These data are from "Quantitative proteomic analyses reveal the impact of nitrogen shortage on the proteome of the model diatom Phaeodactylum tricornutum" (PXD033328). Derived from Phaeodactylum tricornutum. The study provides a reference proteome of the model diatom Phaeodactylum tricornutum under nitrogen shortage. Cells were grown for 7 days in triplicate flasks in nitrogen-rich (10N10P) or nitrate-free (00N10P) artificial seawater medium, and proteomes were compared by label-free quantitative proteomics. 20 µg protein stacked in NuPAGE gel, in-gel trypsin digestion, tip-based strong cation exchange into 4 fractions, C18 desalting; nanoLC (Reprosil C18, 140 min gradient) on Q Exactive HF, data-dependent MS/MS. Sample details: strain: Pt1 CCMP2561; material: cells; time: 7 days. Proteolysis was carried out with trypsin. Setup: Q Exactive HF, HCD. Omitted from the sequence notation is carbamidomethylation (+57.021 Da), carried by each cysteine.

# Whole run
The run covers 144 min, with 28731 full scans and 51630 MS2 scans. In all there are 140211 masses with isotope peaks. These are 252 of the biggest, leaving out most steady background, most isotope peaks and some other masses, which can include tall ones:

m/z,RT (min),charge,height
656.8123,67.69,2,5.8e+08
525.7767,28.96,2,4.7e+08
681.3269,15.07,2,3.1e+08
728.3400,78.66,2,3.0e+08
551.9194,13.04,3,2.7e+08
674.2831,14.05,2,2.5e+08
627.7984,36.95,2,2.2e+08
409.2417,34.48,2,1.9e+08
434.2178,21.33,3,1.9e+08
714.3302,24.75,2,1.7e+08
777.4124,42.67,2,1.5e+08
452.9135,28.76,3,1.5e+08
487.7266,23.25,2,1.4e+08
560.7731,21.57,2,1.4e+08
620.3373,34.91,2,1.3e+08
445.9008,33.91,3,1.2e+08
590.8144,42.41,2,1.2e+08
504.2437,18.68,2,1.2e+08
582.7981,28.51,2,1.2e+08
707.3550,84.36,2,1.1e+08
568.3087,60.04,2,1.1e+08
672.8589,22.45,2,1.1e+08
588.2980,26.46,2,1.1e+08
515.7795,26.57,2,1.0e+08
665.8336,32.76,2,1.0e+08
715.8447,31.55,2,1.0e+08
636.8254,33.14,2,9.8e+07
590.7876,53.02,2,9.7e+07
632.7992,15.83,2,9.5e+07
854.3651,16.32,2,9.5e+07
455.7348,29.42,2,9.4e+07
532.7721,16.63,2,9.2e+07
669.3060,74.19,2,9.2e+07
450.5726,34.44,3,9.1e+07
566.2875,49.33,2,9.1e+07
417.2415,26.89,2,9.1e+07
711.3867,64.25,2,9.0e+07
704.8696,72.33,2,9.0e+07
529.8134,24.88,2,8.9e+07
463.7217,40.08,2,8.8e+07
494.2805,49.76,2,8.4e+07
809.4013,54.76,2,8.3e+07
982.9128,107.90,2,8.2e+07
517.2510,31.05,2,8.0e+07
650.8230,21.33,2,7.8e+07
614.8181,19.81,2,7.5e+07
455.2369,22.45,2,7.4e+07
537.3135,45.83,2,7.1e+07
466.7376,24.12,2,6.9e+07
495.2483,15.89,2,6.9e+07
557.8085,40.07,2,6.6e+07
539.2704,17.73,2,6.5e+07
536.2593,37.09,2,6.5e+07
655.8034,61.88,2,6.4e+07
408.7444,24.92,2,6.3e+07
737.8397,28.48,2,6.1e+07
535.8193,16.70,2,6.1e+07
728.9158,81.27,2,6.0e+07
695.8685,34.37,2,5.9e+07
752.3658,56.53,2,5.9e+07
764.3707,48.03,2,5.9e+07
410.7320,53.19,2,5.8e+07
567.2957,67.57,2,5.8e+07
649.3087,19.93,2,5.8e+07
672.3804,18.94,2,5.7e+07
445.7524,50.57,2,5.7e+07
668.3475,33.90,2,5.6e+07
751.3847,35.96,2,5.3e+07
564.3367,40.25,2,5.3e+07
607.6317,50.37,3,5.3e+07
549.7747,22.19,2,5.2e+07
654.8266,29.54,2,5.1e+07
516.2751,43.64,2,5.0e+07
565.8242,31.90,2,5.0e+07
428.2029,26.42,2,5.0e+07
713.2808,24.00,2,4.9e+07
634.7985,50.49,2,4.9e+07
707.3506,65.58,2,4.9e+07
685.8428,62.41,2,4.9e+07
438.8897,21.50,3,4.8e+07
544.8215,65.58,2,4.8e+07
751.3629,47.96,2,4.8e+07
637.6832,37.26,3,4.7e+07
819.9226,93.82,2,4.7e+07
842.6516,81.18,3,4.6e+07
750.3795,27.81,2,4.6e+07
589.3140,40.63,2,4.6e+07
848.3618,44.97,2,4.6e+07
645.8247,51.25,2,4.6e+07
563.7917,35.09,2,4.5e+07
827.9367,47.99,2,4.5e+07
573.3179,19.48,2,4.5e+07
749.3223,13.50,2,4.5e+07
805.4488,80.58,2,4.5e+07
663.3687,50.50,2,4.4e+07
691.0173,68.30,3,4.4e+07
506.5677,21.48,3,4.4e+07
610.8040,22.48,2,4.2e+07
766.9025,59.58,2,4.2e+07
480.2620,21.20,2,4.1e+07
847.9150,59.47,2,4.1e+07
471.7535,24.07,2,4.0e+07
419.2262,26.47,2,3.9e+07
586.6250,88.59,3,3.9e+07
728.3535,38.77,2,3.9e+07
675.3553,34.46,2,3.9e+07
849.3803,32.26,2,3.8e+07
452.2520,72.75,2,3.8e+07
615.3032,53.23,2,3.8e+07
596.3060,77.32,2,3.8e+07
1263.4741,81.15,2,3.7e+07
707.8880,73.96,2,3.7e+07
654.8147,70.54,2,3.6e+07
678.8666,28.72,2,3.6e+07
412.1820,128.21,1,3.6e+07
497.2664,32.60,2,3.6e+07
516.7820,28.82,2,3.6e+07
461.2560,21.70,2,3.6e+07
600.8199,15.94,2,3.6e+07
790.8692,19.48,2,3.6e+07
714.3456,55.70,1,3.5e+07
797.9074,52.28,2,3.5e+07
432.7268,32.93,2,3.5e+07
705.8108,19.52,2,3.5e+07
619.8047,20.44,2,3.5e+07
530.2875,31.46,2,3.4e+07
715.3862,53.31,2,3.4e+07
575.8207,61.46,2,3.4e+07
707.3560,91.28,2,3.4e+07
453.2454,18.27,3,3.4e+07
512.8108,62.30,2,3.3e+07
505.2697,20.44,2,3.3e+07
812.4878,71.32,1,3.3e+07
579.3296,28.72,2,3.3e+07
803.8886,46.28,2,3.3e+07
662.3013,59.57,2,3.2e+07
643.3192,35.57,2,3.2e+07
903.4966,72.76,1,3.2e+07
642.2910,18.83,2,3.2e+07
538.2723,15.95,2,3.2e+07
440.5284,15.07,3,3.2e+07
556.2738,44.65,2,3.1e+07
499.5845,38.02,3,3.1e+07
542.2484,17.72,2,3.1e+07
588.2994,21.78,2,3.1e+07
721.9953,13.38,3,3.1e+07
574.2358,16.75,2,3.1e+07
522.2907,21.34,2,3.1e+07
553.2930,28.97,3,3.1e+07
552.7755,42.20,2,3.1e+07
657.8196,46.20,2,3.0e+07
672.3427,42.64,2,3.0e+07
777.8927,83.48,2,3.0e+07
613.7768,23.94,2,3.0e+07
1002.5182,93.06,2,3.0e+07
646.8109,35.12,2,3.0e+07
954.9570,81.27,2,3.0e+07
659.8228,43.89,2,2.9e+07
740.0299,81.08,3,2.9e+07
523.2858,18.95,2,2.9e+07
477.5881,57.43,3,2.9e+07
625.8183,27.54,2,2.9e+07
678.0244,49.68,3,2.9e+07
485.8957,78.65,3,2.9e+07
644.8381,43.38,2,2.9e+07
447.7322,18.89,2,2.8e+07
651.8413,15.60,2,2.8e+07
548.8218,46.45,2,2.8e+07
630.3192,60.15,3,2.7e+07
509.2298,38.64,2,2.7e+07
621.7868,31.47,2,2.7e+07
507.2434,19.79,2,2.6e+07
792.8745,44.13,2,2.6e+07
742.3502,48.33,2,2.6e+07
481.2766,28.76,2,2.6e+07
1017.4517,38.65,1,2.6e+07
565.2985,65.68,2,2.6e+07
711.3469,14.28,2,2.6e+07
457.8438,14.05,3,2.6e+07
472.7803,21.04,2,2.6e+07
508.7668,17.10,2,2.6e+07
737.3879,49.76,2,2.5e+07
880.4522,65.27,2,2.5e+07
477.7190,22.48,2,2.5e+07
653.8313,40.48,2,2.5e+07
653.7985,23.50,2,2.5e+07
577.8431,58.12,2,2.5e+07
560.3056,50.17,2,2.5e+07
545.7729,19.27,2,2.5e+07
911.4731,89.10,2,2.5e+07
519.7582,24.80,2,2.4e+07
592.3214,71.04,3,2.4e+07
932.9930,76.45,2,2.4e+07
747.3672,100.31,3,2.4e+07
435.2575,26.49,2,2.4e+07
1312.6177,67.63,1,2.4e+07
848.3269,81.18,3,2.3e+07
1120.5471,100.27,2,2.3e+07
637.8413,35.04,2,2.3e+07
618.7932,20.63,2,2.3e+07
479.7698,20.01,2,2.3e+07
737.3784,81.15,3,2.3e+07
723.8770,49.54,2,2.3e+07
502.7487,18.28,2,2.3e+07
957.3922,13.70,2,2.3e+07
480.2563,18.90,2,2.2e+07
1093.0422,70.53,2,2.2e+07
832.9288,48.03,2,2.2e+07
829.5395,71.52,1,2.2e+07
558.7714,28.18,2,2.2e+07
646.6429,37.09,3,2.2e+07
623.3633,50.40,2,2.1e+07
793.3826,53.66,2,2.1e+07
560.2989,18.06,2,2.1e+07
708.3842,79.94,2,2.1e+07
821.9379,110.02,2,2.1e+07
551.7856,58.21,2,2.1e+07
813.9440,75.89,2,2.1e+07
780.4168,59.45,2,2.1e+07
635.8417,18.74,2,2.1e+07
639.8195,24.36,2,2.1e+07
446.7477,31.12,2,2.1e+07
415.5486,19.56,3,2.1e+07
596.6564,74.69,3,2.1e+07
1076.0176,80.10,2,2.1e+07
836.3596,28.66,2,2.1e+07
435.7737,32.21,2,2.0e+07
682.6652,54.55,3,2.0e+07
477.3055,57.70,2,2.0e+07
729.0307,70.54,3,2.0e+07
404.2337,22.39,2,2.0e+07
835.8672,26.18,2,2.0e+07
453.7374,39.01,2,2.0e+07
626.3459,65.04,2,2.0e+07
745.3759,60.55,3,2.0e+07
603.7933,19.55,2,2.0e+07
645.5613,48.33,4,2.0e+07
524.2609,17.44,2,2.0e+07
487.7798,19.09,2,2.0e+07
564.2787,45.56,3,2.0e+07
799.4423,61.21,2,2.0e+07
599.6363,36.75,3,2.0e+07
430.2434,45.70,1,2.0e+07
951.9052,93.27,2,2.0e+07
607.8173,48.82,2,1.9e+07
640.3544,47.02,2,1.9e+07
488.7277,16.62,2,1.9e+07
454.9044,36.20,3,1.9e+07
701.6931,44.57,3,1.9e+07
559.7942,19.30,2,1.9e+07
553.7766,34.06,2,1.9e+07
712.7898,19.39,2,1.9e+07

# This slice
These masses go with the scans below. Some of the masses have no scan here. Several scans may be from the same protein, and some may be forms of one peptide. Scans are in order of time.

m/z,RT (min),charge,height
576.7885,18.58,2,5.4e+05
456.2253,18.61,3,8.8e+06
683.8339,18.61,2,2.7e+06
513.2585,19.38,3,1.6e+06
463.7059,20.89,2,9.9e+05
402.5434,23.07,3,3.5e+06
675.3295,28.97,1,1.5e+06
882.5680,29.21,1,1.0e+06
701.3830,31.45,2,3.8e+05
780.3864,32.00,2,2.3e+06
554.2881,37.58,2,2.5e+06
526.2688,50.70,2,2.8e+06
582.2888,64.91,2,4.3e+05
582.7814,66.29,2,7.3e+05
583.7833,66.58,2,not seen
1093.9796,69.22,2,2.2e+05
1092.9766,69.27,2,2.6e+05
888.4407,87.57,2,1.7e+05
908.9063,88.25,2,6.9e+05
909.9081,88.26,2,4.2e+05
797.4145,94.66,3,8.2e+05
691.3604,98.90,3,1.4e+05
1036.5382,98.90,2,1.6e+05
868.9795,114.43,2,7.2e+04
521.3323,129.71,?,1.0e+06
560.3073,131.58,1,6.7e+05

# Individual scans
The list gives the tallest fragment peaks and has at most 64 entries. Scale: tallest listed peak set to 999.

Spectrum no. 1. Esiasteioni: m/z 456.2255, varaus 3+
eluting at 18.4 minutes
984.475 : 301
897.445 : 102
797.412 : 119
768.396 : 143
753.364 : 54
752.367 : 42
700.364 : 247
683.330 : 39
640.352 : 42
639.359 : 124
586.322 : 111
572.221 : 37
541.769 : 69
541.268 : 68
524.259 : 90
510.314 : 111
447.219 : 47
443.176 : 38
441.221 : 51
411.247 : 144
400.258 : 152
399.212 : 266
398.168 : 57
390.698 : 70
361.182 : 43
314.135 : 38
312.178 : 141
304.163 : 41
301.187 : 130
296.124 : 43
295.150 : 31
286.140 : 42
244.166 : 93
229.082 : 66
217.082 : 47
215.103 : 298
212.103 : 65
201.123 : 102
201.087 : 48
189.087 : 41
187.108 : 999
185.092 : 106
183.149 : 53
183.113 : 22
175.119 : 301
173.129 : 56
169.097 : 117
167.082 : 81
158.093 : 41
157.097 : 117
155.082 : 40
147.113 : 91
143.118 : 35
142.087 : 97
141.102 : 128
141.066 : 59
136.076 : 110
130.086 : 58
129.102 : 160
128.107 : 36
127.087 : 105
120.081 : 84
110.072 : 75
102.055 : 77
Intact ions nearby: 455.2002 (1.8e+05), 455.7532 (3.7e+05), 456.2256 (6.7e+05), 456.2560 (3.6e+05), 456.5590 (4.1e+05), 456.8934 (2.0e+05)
What each peak is: {"175.119": "y1", "312.178": "y2", "411.247": "y3", "510.314": "y4", "639.359": "y5", "768.396": "y6", "897.445": "y7", "984.475": "y8", "541.268": "y9++", "361.182": "y9+++", "215.103": "b2", "286.140": "b3", "158.093": "y1-NH3", "295.150": "y2-NH3", "187.108": "a2", "141.102": "internal AP-CO", "157.097": "internal PS-CO", "167.082": "internal PS-H2O", "169.097": "internal AP", "185.092": "internal PS", "189.087": "internal SE-CO", "217.082": "internal SE", "296.124": "internal PSE-H2O", "314.135": "internal PSE", "443.176": "internal PSEE", "572.221": "internal PSEEE", "102.055": "immonium E", "110.072": "immonium H", "541.769": "y9++ M+1"}
Assignment: DVAPSEEEVVHR (prob. 99%)
Protein: Small ribosomal subunit protein uS10 domain-containing protein (PTTT1_LOCUS33164, A0A8J9X5R5)
Further peaks fit a co-eluting peptide: LPNADVGPK, charge 2, m/z 455.75; its peaks: y1 147.113, y2 244.166, y3 301.187, y4 400.258, y6 586.322, y7 700.364, y8 797.412

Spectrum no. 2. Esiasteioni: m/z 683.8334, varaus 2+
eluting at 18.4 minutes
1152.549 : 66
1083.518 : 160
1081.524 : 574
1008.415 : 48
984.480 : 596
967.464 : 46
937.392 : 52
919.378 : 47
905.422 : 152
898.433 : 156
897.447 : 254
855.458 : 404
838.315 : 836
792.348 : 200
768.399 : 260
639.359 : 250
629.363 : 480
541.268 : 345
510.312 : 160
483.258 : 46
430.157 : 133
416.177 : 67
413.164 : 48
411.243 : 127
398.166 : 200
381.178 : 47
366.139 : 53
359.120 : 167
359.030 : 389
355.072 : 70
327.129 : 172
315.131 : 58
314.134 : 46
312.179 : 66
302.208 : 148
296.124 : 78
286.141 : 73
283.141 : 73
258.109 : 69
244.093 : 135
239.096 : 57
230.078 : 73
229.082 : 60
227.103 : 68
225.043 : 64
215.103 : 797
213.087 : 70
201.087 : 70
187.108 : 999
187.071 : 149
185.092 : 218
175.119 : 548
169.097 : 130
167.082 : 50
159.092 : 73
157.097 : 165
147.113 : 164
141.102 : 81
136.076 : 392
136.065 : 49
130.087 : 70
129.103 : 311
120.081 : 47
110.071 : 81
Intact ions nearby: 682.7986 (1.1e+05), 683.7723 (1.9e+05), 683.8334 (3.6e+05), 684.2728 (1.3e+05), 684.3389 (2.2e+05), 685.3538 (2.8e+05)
Same neutral mass as scan 1, at another charge and at about the same time. Shared peaks include scan 1's y2, y3, y4, y5, y6, y7, y8 and y9++.
What each peak is: {"175.119": "y1", "312.179": "y2", "411.243": "y3", "510.312": "y4", "639.359": "y5", "768.399": "y6", "897.447": "y7", "984.480": "y8", "1081.524": "y9", "541.268": "y9++", "1152.549": "y10", "215.103": "b2", "286.141": "b3", "967.464": "y8-NH3", "187.108": "a2", "141.102": "internal AP-CO", "157.097": "internal PS-CO", "167.082": "internal PS-H2O", "169.097": "internal AP", "185.092": "internal PS", "296.124": "internal PSE-H2O", "314.134": "internal PSE", "110.071": "immonium H"}
Assignment: DVAPSEEEVVHR (prob. 99%)
Protein: Small ribosomal subunit protein uS10 domain-containing protein (PTTT1_LOCUS33164, A0A8J9X5R5)

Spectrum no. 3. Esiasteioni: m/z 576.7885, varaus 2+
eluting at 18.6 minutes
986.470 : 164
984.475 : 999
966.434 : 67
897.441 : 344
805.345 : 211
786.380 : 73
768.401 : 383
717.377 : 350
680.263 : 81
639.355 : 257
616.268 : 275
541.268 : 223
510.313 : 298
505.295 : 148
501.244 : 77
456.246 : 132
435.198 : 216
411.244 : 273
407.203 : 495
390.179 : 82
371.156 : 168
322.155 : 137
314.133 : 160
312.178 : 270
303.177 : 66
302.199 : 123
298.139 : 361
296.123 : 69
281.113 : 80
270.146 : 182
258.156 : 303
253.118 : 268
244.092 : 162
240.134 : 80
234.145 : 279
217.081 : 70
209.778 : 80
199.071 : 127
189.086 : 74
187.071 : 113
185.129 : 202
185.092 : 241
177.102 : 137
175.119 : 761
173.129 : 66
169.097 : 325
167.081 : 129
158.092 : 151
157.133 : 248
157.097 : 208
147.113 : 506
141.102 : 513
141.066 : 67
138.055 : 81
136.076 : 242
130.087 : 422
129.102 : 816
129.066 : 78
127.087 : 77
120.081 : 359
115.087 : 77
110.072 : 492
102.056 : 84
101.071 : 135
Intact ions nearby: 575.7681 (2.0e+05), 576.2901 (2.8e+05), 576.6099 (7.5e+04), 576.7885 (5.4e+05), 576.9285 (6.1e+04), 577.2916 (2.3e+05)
Against scan 2, this peptide measures about 214.09 Da lighter. The peaks in common include that scan's y2, y3, y4, y5, y6, y7, y8 and y9++.
What each peak is: {"175.119": "y1", "312.178": "y2", "411.244": "y3", "510.313": "y4", "639.355": "y5", "768.401": "y6", "897.441": "y7", "984.475": "y8", "541.268": "y9++", "169.097": "b2", "158.092": "y1-NH3", "141.102": "a2", "296.123": "internal PSE-H2O", "314.133": "internal PSE", "102.056": "immonium E", "110.072": "immonium H"}
Assignment: APSEEEVVHR (prob. 99%)
Protein: Small ribosomal subunit protein uS10 domain-containing protein (PTTT1_LOCUS33164, A0A8J9X5R5)

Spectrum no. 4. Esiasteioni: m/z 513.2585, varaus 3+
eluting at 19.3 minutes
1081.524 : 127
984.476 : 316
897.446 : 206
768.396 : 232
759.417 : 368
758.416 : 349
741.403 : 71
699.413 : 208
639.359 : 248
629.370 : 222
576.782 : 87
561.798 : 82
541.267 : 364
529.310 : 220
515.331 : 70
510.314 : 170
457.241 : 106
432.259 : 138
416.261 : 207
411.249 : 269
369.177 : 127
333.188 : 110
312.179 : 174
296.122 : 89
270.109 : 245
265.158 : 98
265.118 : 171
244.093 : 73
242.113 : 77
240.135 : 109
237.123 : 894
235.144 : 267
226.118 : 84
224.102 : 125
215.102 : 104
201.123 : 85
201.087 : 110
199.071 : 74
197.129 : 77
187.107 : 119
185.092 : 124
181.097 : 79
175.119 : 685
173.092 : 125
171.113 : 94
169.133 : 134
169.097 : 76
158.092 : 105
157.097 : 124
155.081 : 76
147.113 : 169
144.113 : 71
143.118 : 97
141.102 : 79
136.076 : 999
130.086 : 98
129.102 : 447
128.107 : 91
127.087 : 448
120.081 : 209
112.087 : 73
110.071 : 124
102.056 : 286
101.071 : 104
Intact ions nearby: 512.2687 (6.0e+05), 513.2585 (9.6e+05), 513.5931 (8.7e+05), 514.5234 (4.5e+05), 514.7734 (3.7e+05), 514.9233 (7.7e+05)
What each peak is: {"175.119": "y1", "312.179": "y2", "411.249": "y3", "510.314": "y4", "639.359": "y5", "768.396": "y6", "897.446": "y7", "984.476": "y8", "1081.524": "y9", "541.267": "y9++", "576.782": "y10++", "457.241": "b4", "158.092": "y1-NH3", "270.109": "b2-NH3", "369.177": "b3-NH3", "185.092": "b3-NH3++", "144.113": "a1", "102.056": "immonium E", "110.071": "immonium H", "112.087": "immonium R-NH3"}
Assignment: K[Carbamyl]DVAPSEEEVVHR (prob. 40%); [Carbamyl]-KDVAPSEEEVVHR (prob. 35%)
Too few site-determining ions to place the modification firmly.
Protein: Small ribosomal subunit protein uS10 domain-containing protein (PTTT1_LOCUS33164, A0A8J9X5R5), if the peptide is right

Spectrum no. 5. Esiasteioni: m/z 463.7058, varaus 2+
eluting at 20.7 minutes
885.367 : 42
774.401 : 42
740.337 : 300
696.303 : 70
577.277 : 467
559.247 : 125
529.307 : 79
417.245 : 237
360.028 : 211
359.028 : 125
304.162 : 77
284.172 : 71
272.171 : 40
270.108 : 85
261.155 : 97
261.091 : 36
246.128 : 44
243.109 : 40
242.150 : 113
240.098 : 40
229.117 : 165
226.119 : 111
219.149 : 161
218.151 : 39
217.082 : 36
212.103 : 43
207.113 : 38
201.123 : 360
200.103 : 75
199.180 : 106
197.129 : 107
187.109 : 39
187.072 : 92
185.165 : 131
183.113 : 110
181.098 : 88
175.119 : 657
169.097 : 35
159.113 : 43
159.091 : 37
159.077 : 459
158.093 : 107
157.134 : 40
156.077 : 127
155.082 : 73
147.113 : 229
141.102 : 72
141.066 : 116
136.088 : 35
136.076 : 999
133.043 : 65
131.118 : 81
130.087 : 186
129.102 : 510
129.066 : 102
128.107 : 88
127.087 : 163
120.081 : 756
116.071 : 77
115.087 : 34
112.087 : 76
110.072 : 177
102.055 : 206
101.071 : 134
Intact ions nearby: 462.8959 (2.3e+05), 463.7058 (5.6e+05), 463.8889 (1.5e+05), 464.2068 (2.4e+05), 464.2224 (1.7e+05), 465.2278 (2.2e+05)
What each peak is: {"175.119": "y1", "304.162": "y2", "417.245": "y3", "577.277": "y4", "740.337": "y5", "187.072": "b2", "158.093": "y1-NH3", "159.077": "a2", "102.055": "immonium E", "112.087": "immonium R-NH3", "133.043": "immonium C(cam)", "136.076": "immonium Y"}
Assignment: DAYCLER (prob. 98%)
Protein: Methyltransferase type 11 domain-containing protein (PTTT1_LOCUS43532, A0A8J9TKD3)

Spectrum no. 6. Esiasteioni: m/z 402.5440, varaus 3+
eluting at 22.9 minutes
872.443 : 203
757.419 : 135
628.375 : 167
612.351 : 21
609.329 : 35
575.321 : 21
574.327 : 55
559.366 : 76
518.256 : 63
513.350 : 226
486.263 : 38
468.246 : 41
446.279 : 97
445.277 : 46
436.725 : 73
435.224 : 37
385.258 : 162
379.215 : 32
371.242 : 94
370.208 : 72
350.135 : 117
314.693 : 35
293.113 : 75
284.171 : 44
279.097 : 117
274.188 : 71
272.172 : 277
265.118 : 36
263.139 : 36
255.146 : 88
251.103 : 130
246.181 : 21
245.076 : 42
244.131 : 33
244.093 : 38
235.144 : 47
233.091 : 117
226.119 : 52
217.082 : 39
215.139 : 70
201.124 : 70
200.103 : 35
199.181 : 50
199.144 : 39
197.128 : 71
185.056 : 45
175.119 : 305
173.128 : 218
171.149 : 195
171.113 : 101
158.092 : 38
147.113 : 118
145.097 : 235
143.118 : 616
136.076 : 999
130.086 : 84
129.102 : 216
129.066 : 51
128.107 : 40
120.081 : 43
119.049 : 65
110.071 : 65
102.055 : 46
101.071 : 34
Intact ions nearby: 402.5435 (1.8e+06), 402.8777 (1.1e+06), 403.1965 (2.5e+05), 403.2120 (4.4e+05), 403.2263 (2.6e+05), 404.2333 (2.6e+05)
What each peak is: {"175.119": "y1", "272.172": "y2", "385.258": "y3", "513.350": "y4", "628.375": "y5", "314.693": "y5++", "757.419": "y6", "379.215": "y6++", "872.443": "y7", "436.725": "y7++", "518.256": "y8++", "171.113": "b2", "158.092": "y1-NH3", "255.146": "y2-NH3", "370.208": "y6-H2O++", "143.118": "a2", "217.082": "internal DE-CO", "235.144": "internal VY-CO", "244.131": "internal DK", "245.076": "internal DE", "251.103": "internal YD-CO", "263.139": "internal VY", "279.097": "internal YD", "102.055": "immonium E", "136.076": "immonium Y"}
Assignment: AVYDEDKLPR (prob. 99%)
Protein: NmrA-like domain-containing protein (PHATRDRAFT_50525, B7GED7)

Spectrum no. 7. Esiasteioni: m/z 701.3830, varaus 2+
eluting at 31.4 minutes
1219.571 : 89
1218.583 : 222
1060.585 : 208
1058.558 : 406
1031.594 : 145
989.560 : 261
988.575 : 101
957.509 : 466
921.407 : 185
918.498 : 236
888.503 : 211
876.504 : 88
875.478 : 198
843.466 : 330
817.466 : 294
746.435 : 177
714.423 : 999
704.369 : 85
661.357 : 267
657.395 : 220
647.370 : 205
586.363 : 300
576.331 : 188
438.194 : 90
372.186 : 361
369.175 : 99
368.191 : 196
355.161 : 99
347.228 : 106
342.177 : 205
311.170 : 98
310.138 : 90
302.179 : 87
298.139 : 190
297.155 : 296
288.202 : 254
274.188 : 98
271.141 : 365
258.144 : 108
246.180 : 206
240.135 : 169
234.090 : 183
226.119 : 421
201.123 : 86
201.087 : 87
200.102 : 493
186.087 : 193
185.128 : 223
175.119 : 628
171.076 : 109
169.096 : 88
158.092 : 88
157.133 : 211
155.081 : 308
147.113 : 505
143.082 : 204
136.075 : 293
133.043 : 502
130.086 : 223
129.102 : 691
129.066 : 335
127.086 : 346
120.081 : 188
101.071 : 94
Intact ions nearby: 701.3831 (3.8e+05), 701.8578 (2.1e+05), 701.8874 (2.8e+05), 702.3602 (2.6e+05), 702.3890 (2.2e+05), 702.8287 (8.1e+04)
What each peak is: {"147.113": "y1", "246.180": "y2", "347.228": "y3", "576.331": "y6", "647.370": "y7", "746.435": "y8", "817.466": "y9", "888.503": "y10", "989.560": "y11", "1060.585": "y12", "129.066": "b2", "200.102": "b3", "271.141": "b4", "342.177": "b5", "129.102": "y1-H2O", "130.086": "y1-NH3", "101.071": "a2"}
Assignment: GAAAAATAAVAGTATVK (prob. 90%)
Protein: Methyltransferase type 11 domain-containing protein (PTTT1_LOCUS43532, A0A8J9TKD3)
Further peaks fit a co-eluting peptide: LACTNEGAGQILR, charge 2, m/z 701.86; its peaks: y1 175.119, b2 185.128, y2 288.202, y5 586.363, y7 714.423, y8 843.466, y9 957.509, y10 1058.558, y11 1218.583

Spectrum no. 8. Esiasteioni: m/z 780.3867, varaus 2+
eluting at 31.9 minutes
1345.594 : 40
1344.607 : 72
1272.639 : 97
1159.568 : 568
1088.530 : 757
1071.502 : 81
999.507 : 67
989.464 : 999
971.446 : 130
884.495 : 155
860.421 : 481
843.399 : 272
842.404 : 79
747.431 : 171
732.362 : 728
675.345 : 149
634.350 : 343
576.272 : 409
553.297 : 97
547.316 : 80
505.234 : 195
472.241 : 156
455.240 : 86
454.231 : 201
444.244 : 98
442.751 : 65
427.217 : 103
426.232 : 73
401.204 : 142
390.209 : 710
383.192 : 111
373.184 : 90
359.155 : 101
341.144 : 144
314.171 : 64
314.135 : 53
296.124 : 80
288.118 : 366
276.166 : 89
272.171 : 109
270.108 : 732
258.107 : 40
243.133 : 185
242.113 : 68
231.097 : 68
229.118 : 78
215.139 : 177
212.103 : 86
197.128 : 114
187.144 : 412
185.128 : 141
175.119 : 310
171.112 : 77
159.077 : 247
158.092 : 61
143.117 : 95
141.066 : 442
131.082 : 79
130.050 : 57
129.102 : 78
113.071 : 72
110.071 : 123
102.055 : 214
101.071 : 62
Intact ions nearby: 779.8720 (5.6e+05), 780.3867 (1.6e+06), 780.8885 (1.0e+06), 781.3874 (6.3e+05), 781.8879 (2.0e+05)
What each peak is: {"175.119": "y1", "276.166": "y2", "390.209": "y3", "505.234": "y4", "576.272": "y5", "675.345": "y6", "732.362": "y7", "860.421": "y8", "989.464": "y9", "1088.530": "y10", "1159.568": "y11", "159.077": "b2", "288.118": "b3", "401.204": "b4", "472.241": "b5", "158.092": "y1-NH3", "373.184": "y3-NH3", "842.404": "y8-H2O", "843.399": "y8-NH3", "971.446": "y9-H2O", "1071.502": "y10-NH3", "141.066": "b2-H2O", "270.108": "b3-H2O", "383.192": "b4-H2O", "454.231": "b5-H2O", "553.297": "b6-H2O", "131.082": "a2", "444.244": "a5", "143.117": "internal AV-CO", "171.112": "internal AV", "185.128": "internal LA", "215.139": "internal EL-CO", "229.118": "internal VE", "231.097": "internal TE", "243.133": "internal EL", "258.107": "internal EQ", "314.171": "internal ELA", "101.071": "immonium Q", "102.055": "immonium E"}
Assignment: GTELAVEQGVADNTR (prob. 99%)
Protein: Methyltransferase type 11 domain-containing protein (PTTT1_LOCUS43532, A0A8J9TKD3)

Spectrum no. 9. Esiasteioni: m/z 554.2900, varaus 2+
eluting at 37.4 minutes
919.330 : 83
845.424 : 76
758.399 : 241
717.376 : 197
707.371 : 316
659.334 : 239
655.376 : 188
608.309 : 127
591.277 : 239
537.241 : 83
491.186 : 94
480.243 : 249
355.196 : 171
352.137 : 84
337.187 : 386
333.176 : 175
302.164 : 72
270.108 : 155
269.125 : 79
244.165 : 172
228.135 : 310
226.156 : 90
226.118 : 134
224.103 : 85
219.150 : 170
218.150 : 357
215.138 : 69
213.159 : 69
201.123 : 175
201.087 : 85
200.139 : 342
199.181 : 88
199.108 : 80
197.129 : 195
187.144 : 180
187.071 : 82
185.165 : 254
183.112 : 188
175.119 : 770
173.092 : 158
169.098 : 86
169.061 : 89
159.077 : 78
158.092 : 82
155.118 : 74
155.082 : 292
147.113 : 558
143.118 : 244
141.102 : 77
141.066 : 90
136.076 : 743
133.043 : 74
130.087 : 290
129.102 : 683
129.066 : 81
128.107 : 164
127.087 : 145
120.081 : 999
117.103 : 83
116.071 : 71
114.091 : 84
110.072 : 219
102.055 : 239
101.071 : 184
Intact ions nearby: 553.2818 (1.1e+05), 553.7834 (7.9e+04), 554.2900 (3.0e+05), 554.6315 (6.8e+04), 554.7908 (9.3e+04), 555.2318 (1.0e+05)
What each peak is: {"147.113": "y1", "218.150": "y2", "333.176": "y3", "480.243": "y4", "608.309": "y5", "707.371": "y6", "187.071": "b2", "129.102": "y1-H2O", "130.087": "y1-NH3", "200.139": "y2-H2O", "201.123": "y2-NH3", "591.277": "y5-NH3", "169.061": "b2-H2O", "270.108": "b3-H2O", "102.055": "a1", "159.077": "a2", "101.071": "immonium Q", "120.081": "immonium F"}
Assignment: EGTIVQFDAK (prob. 99%)
Protein: NmrA-like domain-containing protein (PHATRDRAFT_50525, B7GED7)

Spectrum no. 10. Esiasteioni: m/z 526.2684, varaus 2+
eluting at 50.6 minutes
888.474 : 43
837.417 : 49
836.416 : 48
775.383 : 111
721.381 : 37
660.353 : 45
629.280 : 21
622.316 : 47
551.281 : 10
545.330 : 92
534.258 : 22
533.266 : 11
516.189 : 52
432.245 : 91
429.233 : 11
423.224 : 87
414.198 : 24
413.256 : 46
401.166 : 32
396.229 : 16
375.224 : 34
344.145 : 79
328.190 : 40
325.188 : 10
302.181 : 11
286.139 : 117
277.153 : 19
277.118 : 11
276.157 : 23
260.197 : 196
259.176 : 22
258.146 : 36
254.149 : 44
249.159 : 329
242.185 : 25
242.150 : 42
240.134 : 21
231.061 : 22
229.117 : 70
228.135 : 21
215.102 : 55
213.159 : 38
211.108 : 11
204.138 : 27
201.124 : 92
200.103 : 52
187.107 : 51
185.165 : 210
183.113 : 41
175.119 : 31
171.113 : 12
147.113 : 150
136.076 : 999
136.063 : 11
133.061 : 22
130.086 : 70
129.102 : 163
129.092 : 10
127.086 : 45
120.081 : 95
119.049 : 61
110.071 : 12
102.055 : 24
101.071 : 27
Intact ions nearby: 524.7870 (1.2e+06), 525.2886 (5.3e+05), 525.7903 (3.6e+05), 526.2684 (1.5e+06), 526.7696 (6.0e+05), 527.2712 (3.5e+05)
What each peak is: {"147.113": "y1", "260.197": "y2", "375.224": "y3", "432.245": "y4", "545.330": "y5", "660.353": "y6", "775.383": "y7", "888.474": "y8", "277.153": "b2", "129.102": "y1-H2O", "130.086": "y1-NH3", "242.185": "y2-H2O", "249.159": "a2", "171.113": "internal IG", "201.124": "internal LD-CO", "229.117": "internal LD", "231.061": "internal DD", "286.139": "internal DIG", "344.145": "internal LDD", "401.166": "internal DDIG", "136.076": "immonium Y"}
Assignment: YLDDIGDLK (prob. 99%)
Protein: NmrA-like domain-containing protein (PHATRDRAFT_50525, B7GED7)
Further peaks fit a co-eluting peptide: VLDVAQFEK, charge 2, m/z 524.79; its peaks: b2 213.159, y2 276.157, y3 423.224, y4 551.281, y5 622.316, y7 836.416

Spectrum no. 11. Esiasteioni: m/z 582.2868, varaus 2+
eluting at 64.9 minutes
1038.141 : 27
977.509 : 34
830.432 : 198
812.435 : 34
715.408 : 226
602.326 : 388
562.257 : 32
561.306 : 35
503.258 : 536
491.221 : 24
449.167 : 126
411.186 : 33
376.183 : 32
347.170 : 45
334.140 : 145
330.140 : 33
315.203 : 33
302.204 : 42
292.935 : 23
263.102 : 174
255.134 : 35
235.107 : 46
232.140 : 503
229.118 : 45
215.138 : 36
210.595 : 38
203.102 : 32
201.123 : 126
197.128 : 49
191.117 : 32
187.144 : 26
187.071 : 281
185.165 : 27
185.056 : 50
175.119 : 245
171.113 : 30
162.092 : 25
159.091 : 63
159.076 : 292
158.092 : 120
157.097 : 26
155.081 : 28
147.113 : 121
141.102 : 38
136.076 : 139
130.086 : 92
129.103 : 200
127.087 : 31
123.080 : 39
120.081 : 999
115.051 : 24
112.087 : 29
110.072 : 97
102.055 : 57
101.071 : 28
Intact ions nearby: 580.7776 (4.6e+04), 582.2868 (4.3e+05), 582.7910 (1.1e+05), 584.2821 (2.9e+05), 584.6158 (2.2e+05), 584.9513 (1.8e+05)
What each peak is: {"175.119": "y1", "232.140": "y2", "347.170": "y3", "503.258": "y5", "602.326": "y6", "715.408": "y7", "830.432": "y8", "977.509": "y9", "187.071": "b2", "334.140": "b3", "449.167": "b4", "562.257": "b5", "158.092": "y1-NH3", "330.140": "y3-NH3", "812.435": "y8-H2O", "159.076": "a2", "129.103": "internal VG-CO", "157.097": "internal VG", "201.123": "internal DL-CO", "229.118": "internal DL", "235.107": "internal FD-CO", "263.102": "internal FD", "112.087": "immonium R-NH3", "120.081": "immonium F"}
Assignment: DAFDLVGVDGR (prob. 99%)
Protein: Phosphoglycolate phosphatase (PGP_2, B7G5Q4)

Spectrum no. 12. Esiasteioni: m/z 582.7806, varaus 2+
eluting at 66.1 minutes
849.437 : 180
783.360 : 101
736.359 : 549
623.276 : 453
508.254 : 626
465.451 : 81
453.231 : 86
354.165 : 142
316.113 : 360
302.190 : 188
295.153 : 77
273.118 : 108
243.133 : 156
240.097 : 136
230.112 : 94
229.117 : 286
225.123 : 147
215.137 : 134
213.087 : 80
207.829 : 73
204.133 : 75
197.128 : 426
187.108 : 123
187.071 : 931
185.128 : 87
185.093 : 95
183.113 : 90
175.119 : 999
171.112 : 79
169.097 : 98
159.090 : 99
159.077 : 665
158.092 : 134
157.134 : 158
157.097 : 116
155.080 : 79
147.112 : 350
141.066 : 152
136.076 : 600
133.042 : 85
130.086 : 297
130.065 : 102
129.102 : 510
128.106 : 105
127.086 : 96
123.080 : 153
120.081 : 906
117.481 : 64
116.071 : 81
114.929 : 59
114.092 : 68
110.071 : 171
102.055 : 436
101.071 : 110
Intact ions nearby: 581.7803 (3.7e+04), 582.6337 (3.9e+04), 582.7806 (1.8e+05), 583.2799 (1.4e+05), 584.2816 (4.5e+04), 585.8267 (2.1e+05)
What each peak is: {"175.119": "y1", "508.254": "y4", "623.276": "y5", "736.359": "y6", "849.437": "y7", "187.071": "b2", "316.113": "b3", "158.092": "y1-NH3", "273.118": "y2-NH3", "159.077": "a2", "215.137": "internal EI-CO", "225.123": "internal EI-H2O", "229.117": "internal LD", "243.133": "internal EI", "102.055": "immonium E", "120.081": "immonium F"}
Assignment: GEEILDAFDR (prob. 99%)
Protein: DUF1995 domain-containing protein (PHATRDRAFT_38261, B7G5D7)

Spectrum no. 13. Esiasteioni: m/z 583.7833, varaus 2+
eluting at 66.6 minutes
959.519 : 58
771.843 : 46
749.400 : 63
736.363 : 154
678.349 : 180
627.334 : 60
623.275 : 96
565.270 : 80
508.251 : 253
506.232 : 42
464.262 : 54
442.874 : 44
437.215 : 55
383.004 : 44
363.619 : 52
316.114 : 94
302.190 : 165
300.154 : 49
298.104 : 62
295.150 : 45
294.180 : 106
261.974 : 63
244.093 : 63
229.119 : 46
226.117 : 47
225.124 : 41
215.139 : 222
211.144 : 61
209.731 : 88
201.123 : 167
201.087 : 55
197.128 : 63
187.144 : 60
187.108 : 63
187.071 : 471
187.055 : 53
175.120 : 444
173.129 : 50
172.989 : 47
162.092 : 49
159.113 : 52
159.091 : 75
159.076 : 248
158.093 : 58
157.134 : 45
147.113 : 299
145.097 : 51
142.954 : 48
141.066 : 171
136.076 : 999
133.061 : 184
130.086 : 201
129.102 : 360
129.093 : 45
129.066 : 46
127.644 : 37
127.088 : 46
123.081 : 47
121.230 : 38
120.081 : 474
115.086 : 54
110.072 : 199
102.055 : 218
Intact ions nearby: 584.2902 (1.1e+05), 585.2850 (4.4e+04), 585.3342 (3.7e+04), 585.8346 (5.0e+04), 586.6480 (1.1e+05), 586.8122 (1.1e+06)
What each peak is: {"175.120": "y1", "437.215": "y3", "508.251": "y4", "623.275": "y5", "736.363": "y6", "187.071": "b2", "316.114": "b3", "158.093": "y1-NH3", "298.104": "b3-H2O", "159.076": "a2", "300.154": "internal LDA", "102.055": "immonium E", "120.081": "immonium F"}
Assignment: GEEILDAFDR via the M+2 peak (prob. 99%)
Protein: DUF1995 domain-containing protein (PHATRDRAFT_38261, B7G5D7)

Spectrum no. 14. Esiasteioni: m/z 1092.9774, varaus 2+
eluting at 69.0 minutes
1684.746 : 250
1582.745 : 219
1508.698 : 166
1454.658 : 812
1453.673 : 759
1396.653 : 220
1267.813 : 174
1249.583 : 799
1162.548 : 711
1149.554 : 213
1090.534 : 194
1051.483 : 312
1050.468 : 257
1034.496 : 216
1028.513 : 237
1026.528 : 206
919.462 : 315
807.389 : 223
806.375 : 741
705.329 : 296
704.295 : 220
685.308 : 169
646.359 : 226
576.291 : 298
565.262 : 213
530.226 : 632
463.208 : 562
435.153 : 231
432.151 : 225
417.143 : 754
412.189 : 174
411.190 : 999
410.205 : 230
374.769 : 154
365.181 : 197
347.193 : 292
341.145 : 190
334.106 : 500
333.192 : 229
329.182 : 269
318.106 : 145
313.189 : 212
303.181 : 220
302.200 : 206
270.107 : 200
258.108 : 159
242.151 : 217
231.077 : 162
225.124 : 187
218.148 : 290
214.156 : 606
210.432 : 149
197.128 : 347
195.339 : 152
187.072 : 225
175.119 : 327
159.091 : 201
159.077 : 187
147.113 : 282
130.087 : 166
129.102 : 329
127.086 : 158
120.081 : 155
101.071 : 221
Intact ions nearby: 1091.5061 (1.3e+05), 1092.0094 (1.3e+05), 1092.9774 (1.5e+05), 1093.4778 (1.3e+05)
What each peak is: {"147.113": "y1", "218.148": "y2", "347.193": "y3", "646.359": "y5", "1050.468": "y9", "1149.554": "y10", "1508.698": "y13", "187.072": "b2", "334.106": "b3", "435.153": "b4", "129.102": "y1-H2O", "130.087": "y1-NH3", "329.182": "y3-H2O", "270.107": "b3-CH4SO", "417.143": "b4-H2O", "530.226": "b5-H2O", "159.077": "a2", "159.091": "immonium W"}
Assignment: DAM[Oxidation]TLETEEVSSDDWIEAK (prob. 99%)
Protein: NmrA-like domain-containing protein (PHATRDRAFT_50525, B7GED7)
Further peaks fit a co-eluting peptide: QLADATEGFSGADITEICQR, charge 2, m/z 1091.51; its peaks: y1 175.119, b2 242.151, y2 303.181, b3 313.189, y3 463.208, y4 576.291, y7 919.462, y8 1034.496, y10 1162.548, y11 1249.583, y12 1396.653, y13 1453.673

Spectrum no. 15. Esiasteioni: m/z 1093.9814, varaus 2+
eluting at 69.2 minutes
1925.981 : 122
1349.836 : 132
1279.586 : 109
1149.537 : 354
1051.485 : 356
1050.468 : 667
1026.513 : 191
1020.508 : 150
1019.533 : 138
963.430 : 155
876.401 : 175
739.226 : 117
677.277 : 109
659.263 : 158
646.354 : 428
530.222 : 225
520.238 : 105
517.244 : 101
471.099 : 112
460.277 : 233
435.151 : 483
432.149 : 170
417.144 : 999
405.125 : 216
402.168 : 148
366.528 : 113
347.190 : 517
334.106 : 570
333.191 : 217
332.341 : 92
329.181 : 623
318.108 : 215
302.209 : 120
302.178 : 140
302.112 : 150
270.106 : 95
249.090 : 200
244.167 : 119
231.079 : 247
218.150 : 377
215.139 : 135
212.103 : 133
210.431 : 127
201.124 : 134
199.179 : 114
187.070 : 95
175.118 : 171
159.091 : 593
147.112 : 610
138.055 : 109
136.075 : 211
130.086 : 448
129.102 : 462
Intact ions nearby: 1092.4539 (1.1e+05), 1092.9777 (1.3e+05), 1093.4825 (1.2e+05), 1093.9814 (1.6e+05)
What each peak is: {"147.112": "y1", "218.150": "y2", "347.190": "y3", "460.277": "y4", "646.354": "y5", "876.401": "y7", "963.430": "y8", "1050.468": "y9", "1149.537": "y10", "187.070": "b2", "334.106": "b3", "435.151": "b4", "677.277": "b6", "129.102": "y1-H2O", "130.086": "y1-NH3", "201.124": "y2-NH3", "329.181": "y3-H2O", "270.106": "b3-CH4SO", "417.144": "b4-H2O", "530.222": "b5-H2O", "659.263": "b6-H2O", "215.139": "internal TL", "231.079": "internal M[Oxidation]T-H2O", "249.090": "internal M[Oxidation]T", "302.112": "internal DW", "405.125": "internal SSDD", "159.091": "immonium W"}
Assignment: DAM[Oxidation]TLETEEVSSDDWIEAK via the M+2 peak (prob. 99%)
Protein: NmrA-like domain-containing protein (PHATRDRAFT_50525, B7GED7)

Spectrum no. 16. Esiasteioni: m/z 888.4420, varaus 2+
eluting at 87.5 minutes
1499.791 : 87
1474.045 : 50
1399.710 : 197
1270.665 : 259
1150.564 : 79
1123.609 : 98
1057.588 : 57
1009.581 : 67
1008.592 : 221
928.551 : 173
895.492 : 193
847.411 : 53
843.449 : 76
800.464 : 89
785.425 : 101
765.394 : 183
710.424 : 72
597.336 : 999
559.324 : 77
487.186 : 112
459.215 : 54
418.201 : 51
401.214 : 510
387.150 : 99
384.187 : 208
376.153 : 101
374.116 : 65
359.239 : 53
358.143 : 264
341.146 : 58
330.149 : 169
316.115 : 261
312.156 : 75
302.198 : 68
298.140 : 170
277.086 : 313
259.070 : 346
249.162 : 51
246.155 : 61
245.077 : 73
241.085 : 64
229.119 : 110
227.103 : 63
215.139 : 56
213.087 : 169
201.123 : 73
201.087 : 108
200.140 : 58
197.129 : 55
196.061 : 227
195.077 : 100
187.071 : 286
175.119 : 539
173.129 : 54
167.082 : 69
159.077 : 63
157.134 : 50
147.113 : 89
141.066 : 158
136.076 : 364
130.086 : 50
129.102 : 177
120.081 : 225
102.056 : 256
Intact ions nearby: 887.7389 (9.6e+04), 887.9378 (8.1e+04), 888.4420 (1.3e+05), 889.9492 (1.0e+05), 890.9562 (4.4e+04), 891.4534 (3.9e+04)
What each peak is: {"175.119": "y1", "401.214": "y3", "597.336": "y5", "710.424": "y6", "895.492": "y8", "1008.592": "y9", "1123.609": "y10", "1270.665": "y11", "1399.710": "y12", "277.086": "b2", "376.153": "b3", "384.187": "y3-NH3", "213.087": "b2-CH4SO", "259.070": "b2-H2O", "312.156": "b3-CH4SO", "358.143": "b3-H2O", "487.186": "b4-H2O", "102.056": "a1", "197.129": "internal PV", "201.123": "internal VE-CO", "227.103": "internal PE", "229.119": "internal VE", "120.081": "immonium F"}
Assignment: EM[Oxidation]VEFDLNAIPVPER via the M+1 peak (prob. 99%)
Protein: DUF1995 domain-containing protein (PHATRDRAFT_38261, B7G5D7)

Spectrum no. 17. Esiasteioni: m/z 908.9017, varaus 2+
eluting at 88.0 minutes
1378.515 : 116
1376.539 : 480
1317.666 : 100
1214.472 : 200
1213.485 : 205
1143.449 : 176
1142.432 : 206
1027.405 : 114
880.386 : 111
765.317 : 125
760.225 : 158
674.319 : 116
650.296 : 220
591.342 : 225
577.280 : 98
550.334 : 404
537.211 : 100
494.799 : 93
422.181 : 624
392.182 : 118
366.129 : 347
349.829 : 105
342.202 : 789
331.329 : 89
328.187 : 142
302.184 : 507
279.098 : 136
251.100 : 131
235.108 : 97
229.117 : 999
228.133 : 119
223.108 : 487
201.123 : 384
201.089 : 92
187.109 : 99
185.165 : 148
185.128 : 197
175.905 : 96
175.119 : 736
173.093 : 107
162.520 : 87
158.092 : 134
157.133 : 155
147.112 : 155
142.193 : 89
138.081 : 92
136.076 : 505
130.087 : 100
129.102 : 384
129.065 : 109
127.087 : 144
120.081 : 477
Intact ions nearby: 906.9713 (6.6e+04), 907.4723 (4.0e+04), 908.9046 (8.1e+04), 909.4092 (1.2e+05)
What each peak is: {"175.119": "y1", "422.181": "y3", "537.211": "y4", "650.296": "y5", "765.317": "y6", "1027.405": "y8", "1142.432": "y9", "1213.485": "y10", "1376.539": "y11", "229.117": "b2", "342.202": "b3", "158.092": "y1-NH3", "201.123": "a2", "235.108": "internal YA", "328.187": "internal DLV", "120.081": "immonium F", "136.076": "immonium Y"}
Assignment: IDLVYADFDDIDSCR (prob. 90%)
Protein: NmrA-like domain-containing protein (PHATRDRAFT_50525, B7GED7)

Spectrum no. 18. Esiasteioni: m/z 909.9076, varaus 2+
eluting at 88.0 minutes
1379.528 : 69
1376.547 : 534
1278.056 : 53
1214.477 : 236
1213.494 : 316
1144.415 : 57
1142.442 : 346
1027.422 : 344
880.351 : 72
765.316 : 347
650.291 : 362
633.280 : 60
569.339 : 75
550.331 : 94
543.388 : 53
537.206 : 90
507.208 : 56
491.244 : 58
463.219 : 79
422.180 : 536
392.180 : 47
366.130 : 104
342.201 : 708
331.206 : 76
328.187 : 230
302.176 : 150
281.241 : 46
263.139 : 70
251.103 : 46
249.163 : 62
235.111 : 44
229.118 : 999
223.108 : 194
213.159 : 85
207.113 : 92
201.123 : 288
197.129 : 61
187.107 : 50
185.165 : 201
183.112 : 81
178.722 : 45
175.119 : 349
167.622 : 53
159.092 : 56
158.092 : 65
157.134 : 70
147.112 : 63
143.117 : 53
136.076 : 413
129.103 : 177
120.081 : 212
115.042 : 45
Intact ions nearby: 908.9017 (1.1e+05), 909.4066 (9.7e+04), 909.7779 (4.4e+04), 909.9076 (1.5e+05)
What each peak is: {"175.119": "y1", "422.180": "y3", "537.206": "y4", "650.291": "y5", "765.316": "y6", "880.351": "y7", "1027.422": "y8", "1142.442": "y9", "1213.494": "y10", "1376.547": "y11", "229.118": "b2", "342.201": "b3", "158.092": "y1-NH3", "201.123": "a2", "185.165": "internal LV-CO", "213.159": "internal LV", "263.139": "internal VY", "328.187": "internal DLV", "120.081": "immonium F", "136.076": "immonium Y"}
Assignment: IDLVYADFDDIDSCR via the M+2 peak (prob. 99%)
Protein: NmrA-like domain-containing protein (PHATRDRAFT_50525, B7GED7)

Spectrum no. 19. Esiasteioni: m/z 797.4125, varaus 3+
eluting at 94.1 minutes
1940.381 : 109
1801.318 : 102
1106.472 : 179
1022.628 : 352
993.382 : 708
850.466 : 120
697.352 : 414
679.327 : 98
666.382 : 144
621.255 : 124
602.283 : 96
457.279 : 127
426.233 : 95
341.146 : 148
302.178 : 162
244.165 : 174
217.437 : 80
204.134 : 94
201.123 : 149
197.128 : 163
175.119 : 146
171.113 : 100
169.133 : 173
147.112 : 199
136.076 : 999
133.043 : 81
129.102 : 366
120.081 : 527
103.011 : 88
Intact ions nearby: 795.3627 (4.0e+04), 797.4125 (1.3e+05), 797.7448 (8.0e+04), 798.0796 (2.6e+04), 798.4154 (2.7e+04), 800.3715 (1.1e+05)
What each peak is: {"147.112": "y1", "244.165": "y2", "1022.628": "y10", "621.255": "b5", "993.382": "b9", "1106.472": "b10", "129.102": "y1-H2O", "169.133": "internal VP-CO", "197.128": "internal VP", "136.076": "immonium Y"}
Assignment: RDYADGEGEIYVPVLAGEVIPK (prob. 90%)
Protein: DUF1995 domain-containing protein (PHATRDRAFT_38261, B7G5D7)

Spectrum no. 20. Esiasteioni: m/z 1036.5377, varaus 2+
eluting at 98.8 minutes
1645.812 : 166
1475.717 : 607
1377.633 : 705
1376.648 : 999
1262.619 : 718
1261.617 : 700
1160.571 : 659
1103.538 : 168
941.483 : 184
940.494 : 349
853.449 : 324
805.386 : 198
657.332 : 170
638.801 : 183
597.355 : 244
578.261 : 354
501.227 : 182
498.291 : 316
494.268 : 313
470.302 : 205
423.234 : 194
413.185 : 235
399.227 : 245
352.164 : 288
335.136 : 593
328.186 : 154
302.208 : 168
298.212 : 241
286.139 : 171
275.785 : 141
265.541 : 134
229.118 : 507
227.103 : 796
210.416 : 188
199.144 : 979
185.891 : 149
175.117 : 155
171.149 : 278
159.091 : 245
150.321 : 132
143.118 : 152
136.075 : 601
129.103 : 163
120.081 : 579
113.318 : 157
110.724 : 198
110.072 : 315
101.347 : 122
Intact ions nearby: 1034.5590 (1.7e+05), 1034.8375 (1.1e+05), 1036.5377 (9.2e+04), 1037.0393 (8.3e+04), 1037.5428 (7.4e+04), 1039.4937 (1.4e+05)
What each peak is: {"175.117": "y1", "423.234": "y3", "494.268": "y4", "657.332": "y5", "853.449": "y7", "940.494": "y8", "1103.538": "y9", "1160.571": "y10", "1261.617": "y11", "1376.648": "y12", "1475.717": "y13", "1645.812": "y15", "199.144": "b2", "298.212": "b3", "597.355": "b6", "171.149": "a2", "229.118": "internal VE", "286.139": "internal VEG", "328.186": "internal VVE", "120.081": "immonium F", "136.075": "immonium Y", "1262.619": "y11 M+1"}
Assignment: VVVEGLVDTGYSPVYAFTR (prob. 99%)
Protein: NmrA-like domain-containing protein (PHATRDRAFT_50525, B7GED7)

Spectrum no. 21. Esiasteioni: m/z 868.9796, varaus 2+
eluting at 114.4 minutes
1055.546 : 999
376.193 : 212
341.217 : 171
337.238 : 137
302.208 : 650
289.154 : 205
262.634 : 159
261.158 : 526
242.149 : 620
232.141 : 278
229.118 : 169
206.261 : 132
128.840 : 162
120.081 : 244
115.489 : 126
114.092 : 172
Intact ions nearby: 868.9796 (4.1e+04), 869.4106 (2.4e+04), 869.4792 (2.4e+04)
What each peak is: {"232.141": "y2", "1055.546": "y11", "242.149": "b2", "341.217": "b3", "229.118": "internal LD"}
Assignment: IQVLDLPGIIEGAADGR (prob. 90%)
Protein: Uncharacterized protein (PHATRDRAFT_51277, B7GDU6)

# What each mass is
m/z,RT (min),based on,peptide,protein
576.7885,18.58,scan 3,APSEEEVVHR,Small ribosomal subunit protein uS10 domain-containing protein (A0A8J9X5R5)
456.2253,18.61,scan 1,DVAPSEEEVVHR,Small ribosomal subunit protein uS10 domain-containing protein (A0A8J9X5R5)
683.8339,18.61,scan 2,DVAPSEEEVVHR,Small ribosomal subunit protein uS10 domain-containing protein (A0A8J9X5R5)
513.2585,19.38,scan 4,K[Carbamyl]DVAPSEEEVVHR (only a guess),"Small ribosomal subunit protein uS10 domain-containing protein (A0A8J9X5R5), if the peptide is right"
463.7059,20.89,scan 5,DAYCLER,Methyltransferase type 11 domain-containing protein (A0A8J9TKD3)
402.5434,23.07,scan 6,AVYDEDKLPR,NmrA-like domain-containing protein (B7GED7)
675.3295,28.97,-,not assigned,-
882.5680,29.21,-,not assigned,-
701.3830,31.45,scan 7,GAAAAATAAVAGTATVK,Methyltransferase type 11 domain-containing protein (A0A8J9TKD3)
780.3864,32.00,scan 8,GTELAVEQGVADNTR,Methyltransferase type 11 domain-containing protein (A0A8J9TKD3)
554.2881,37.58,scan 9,EGTIVQFDAK,NmrA-like domain-containing protein (B7GED7)
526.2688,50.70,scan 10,YLDDIGDLK,NmrA-like domain-containing protein (B7GED7)
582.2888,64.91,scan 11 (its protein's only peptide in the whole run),DAFDLVGVDGR,Phosphoglycolate phosphatase (B7G5Q4) (rests on one peptide)
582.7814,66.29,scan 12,GEEILDAFDR,DUF1995 domain-containing protein (B7G5D7)
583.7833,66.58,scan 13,GEEILDAFDR via the M+2 peak,DUF1995 domain-containing protein (B7G5D7)
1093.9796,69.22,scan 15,DAM[Oxidation]TLETEEVSSDDWIEAK via the M+2 peak,NmrA-like domain-containing protein (B7GED7)
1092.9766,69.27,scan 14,DAM[Oxidation]TLETEEVSSDDWIEAK,NmrA-like domain-containing protein (B7GED7)
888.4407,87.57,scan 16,EM[Oxidation]VEFDLNAIPVPER via the M+1 peak,DUF1995 domain-containing protein (B7G5D7)
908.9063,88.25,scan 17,IDLVYADFDDIDSCR,NmrA-like domain-containing protein (B7GED7)
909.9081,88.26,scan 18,IDLVYADFDDIDSCR via the M+2 peak,NmrA-like domain-containing protein (B7GED7)
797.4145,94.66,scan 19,RDYADGEGEIYVPVLAGEVIPK,DUF1995 domain-containing protein (B7G5D7)
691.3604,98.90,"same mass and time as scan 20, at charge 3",VVVEGLVDTGYSPVYAFTR,NmrA-like domain-containing protein (B7GED7)
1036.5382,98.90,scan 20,VVVEGLVDTGYSPVYAFTR,NmrA-like domain-containing protein (B7GED7)
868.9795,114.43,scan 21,IQVLDLPGIIEGAADGR,Uncharacterized protein (B7GDU6)
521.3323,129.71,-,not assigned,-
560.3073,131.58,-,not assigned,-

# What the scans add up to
- Scans 1, 2 and 3: 2 peptides of Small ribosomal subunit protein uS10 domain-containing protein (PTTT1_LOCUS33164, A0A8J9X5R5). These scans cover residues 10-21 of its 121 residues. Scan 4 may belong here too.
- Scans 5, 7 and 8: 3 peptides of Methyltransferase type 11 domain-containing protein (PTTT1_LOCUS43532, A0A8J9TKD3). These scans cover residues 72-88, 207-221 and 363-369 of its 392 residues.
- Scans 6, 9, 10, 14, 15, 17, 18 and 20: 6 peptides of NmrA-like domain-containing protein (PHATRDRAFT_50525, B7GED7). These scans cover residues 22-40, 116-125, 176-184, 405-419, 496-505 and 611-629 of its 688 residues.
- Scans 12, 13, 16 and 19: 3 peptides of DUF1995 domain-containing protein (PHATRDRAFT_38261, B7G5D7). These scans cover residues 44-58 and 375-406 of its 406 residues.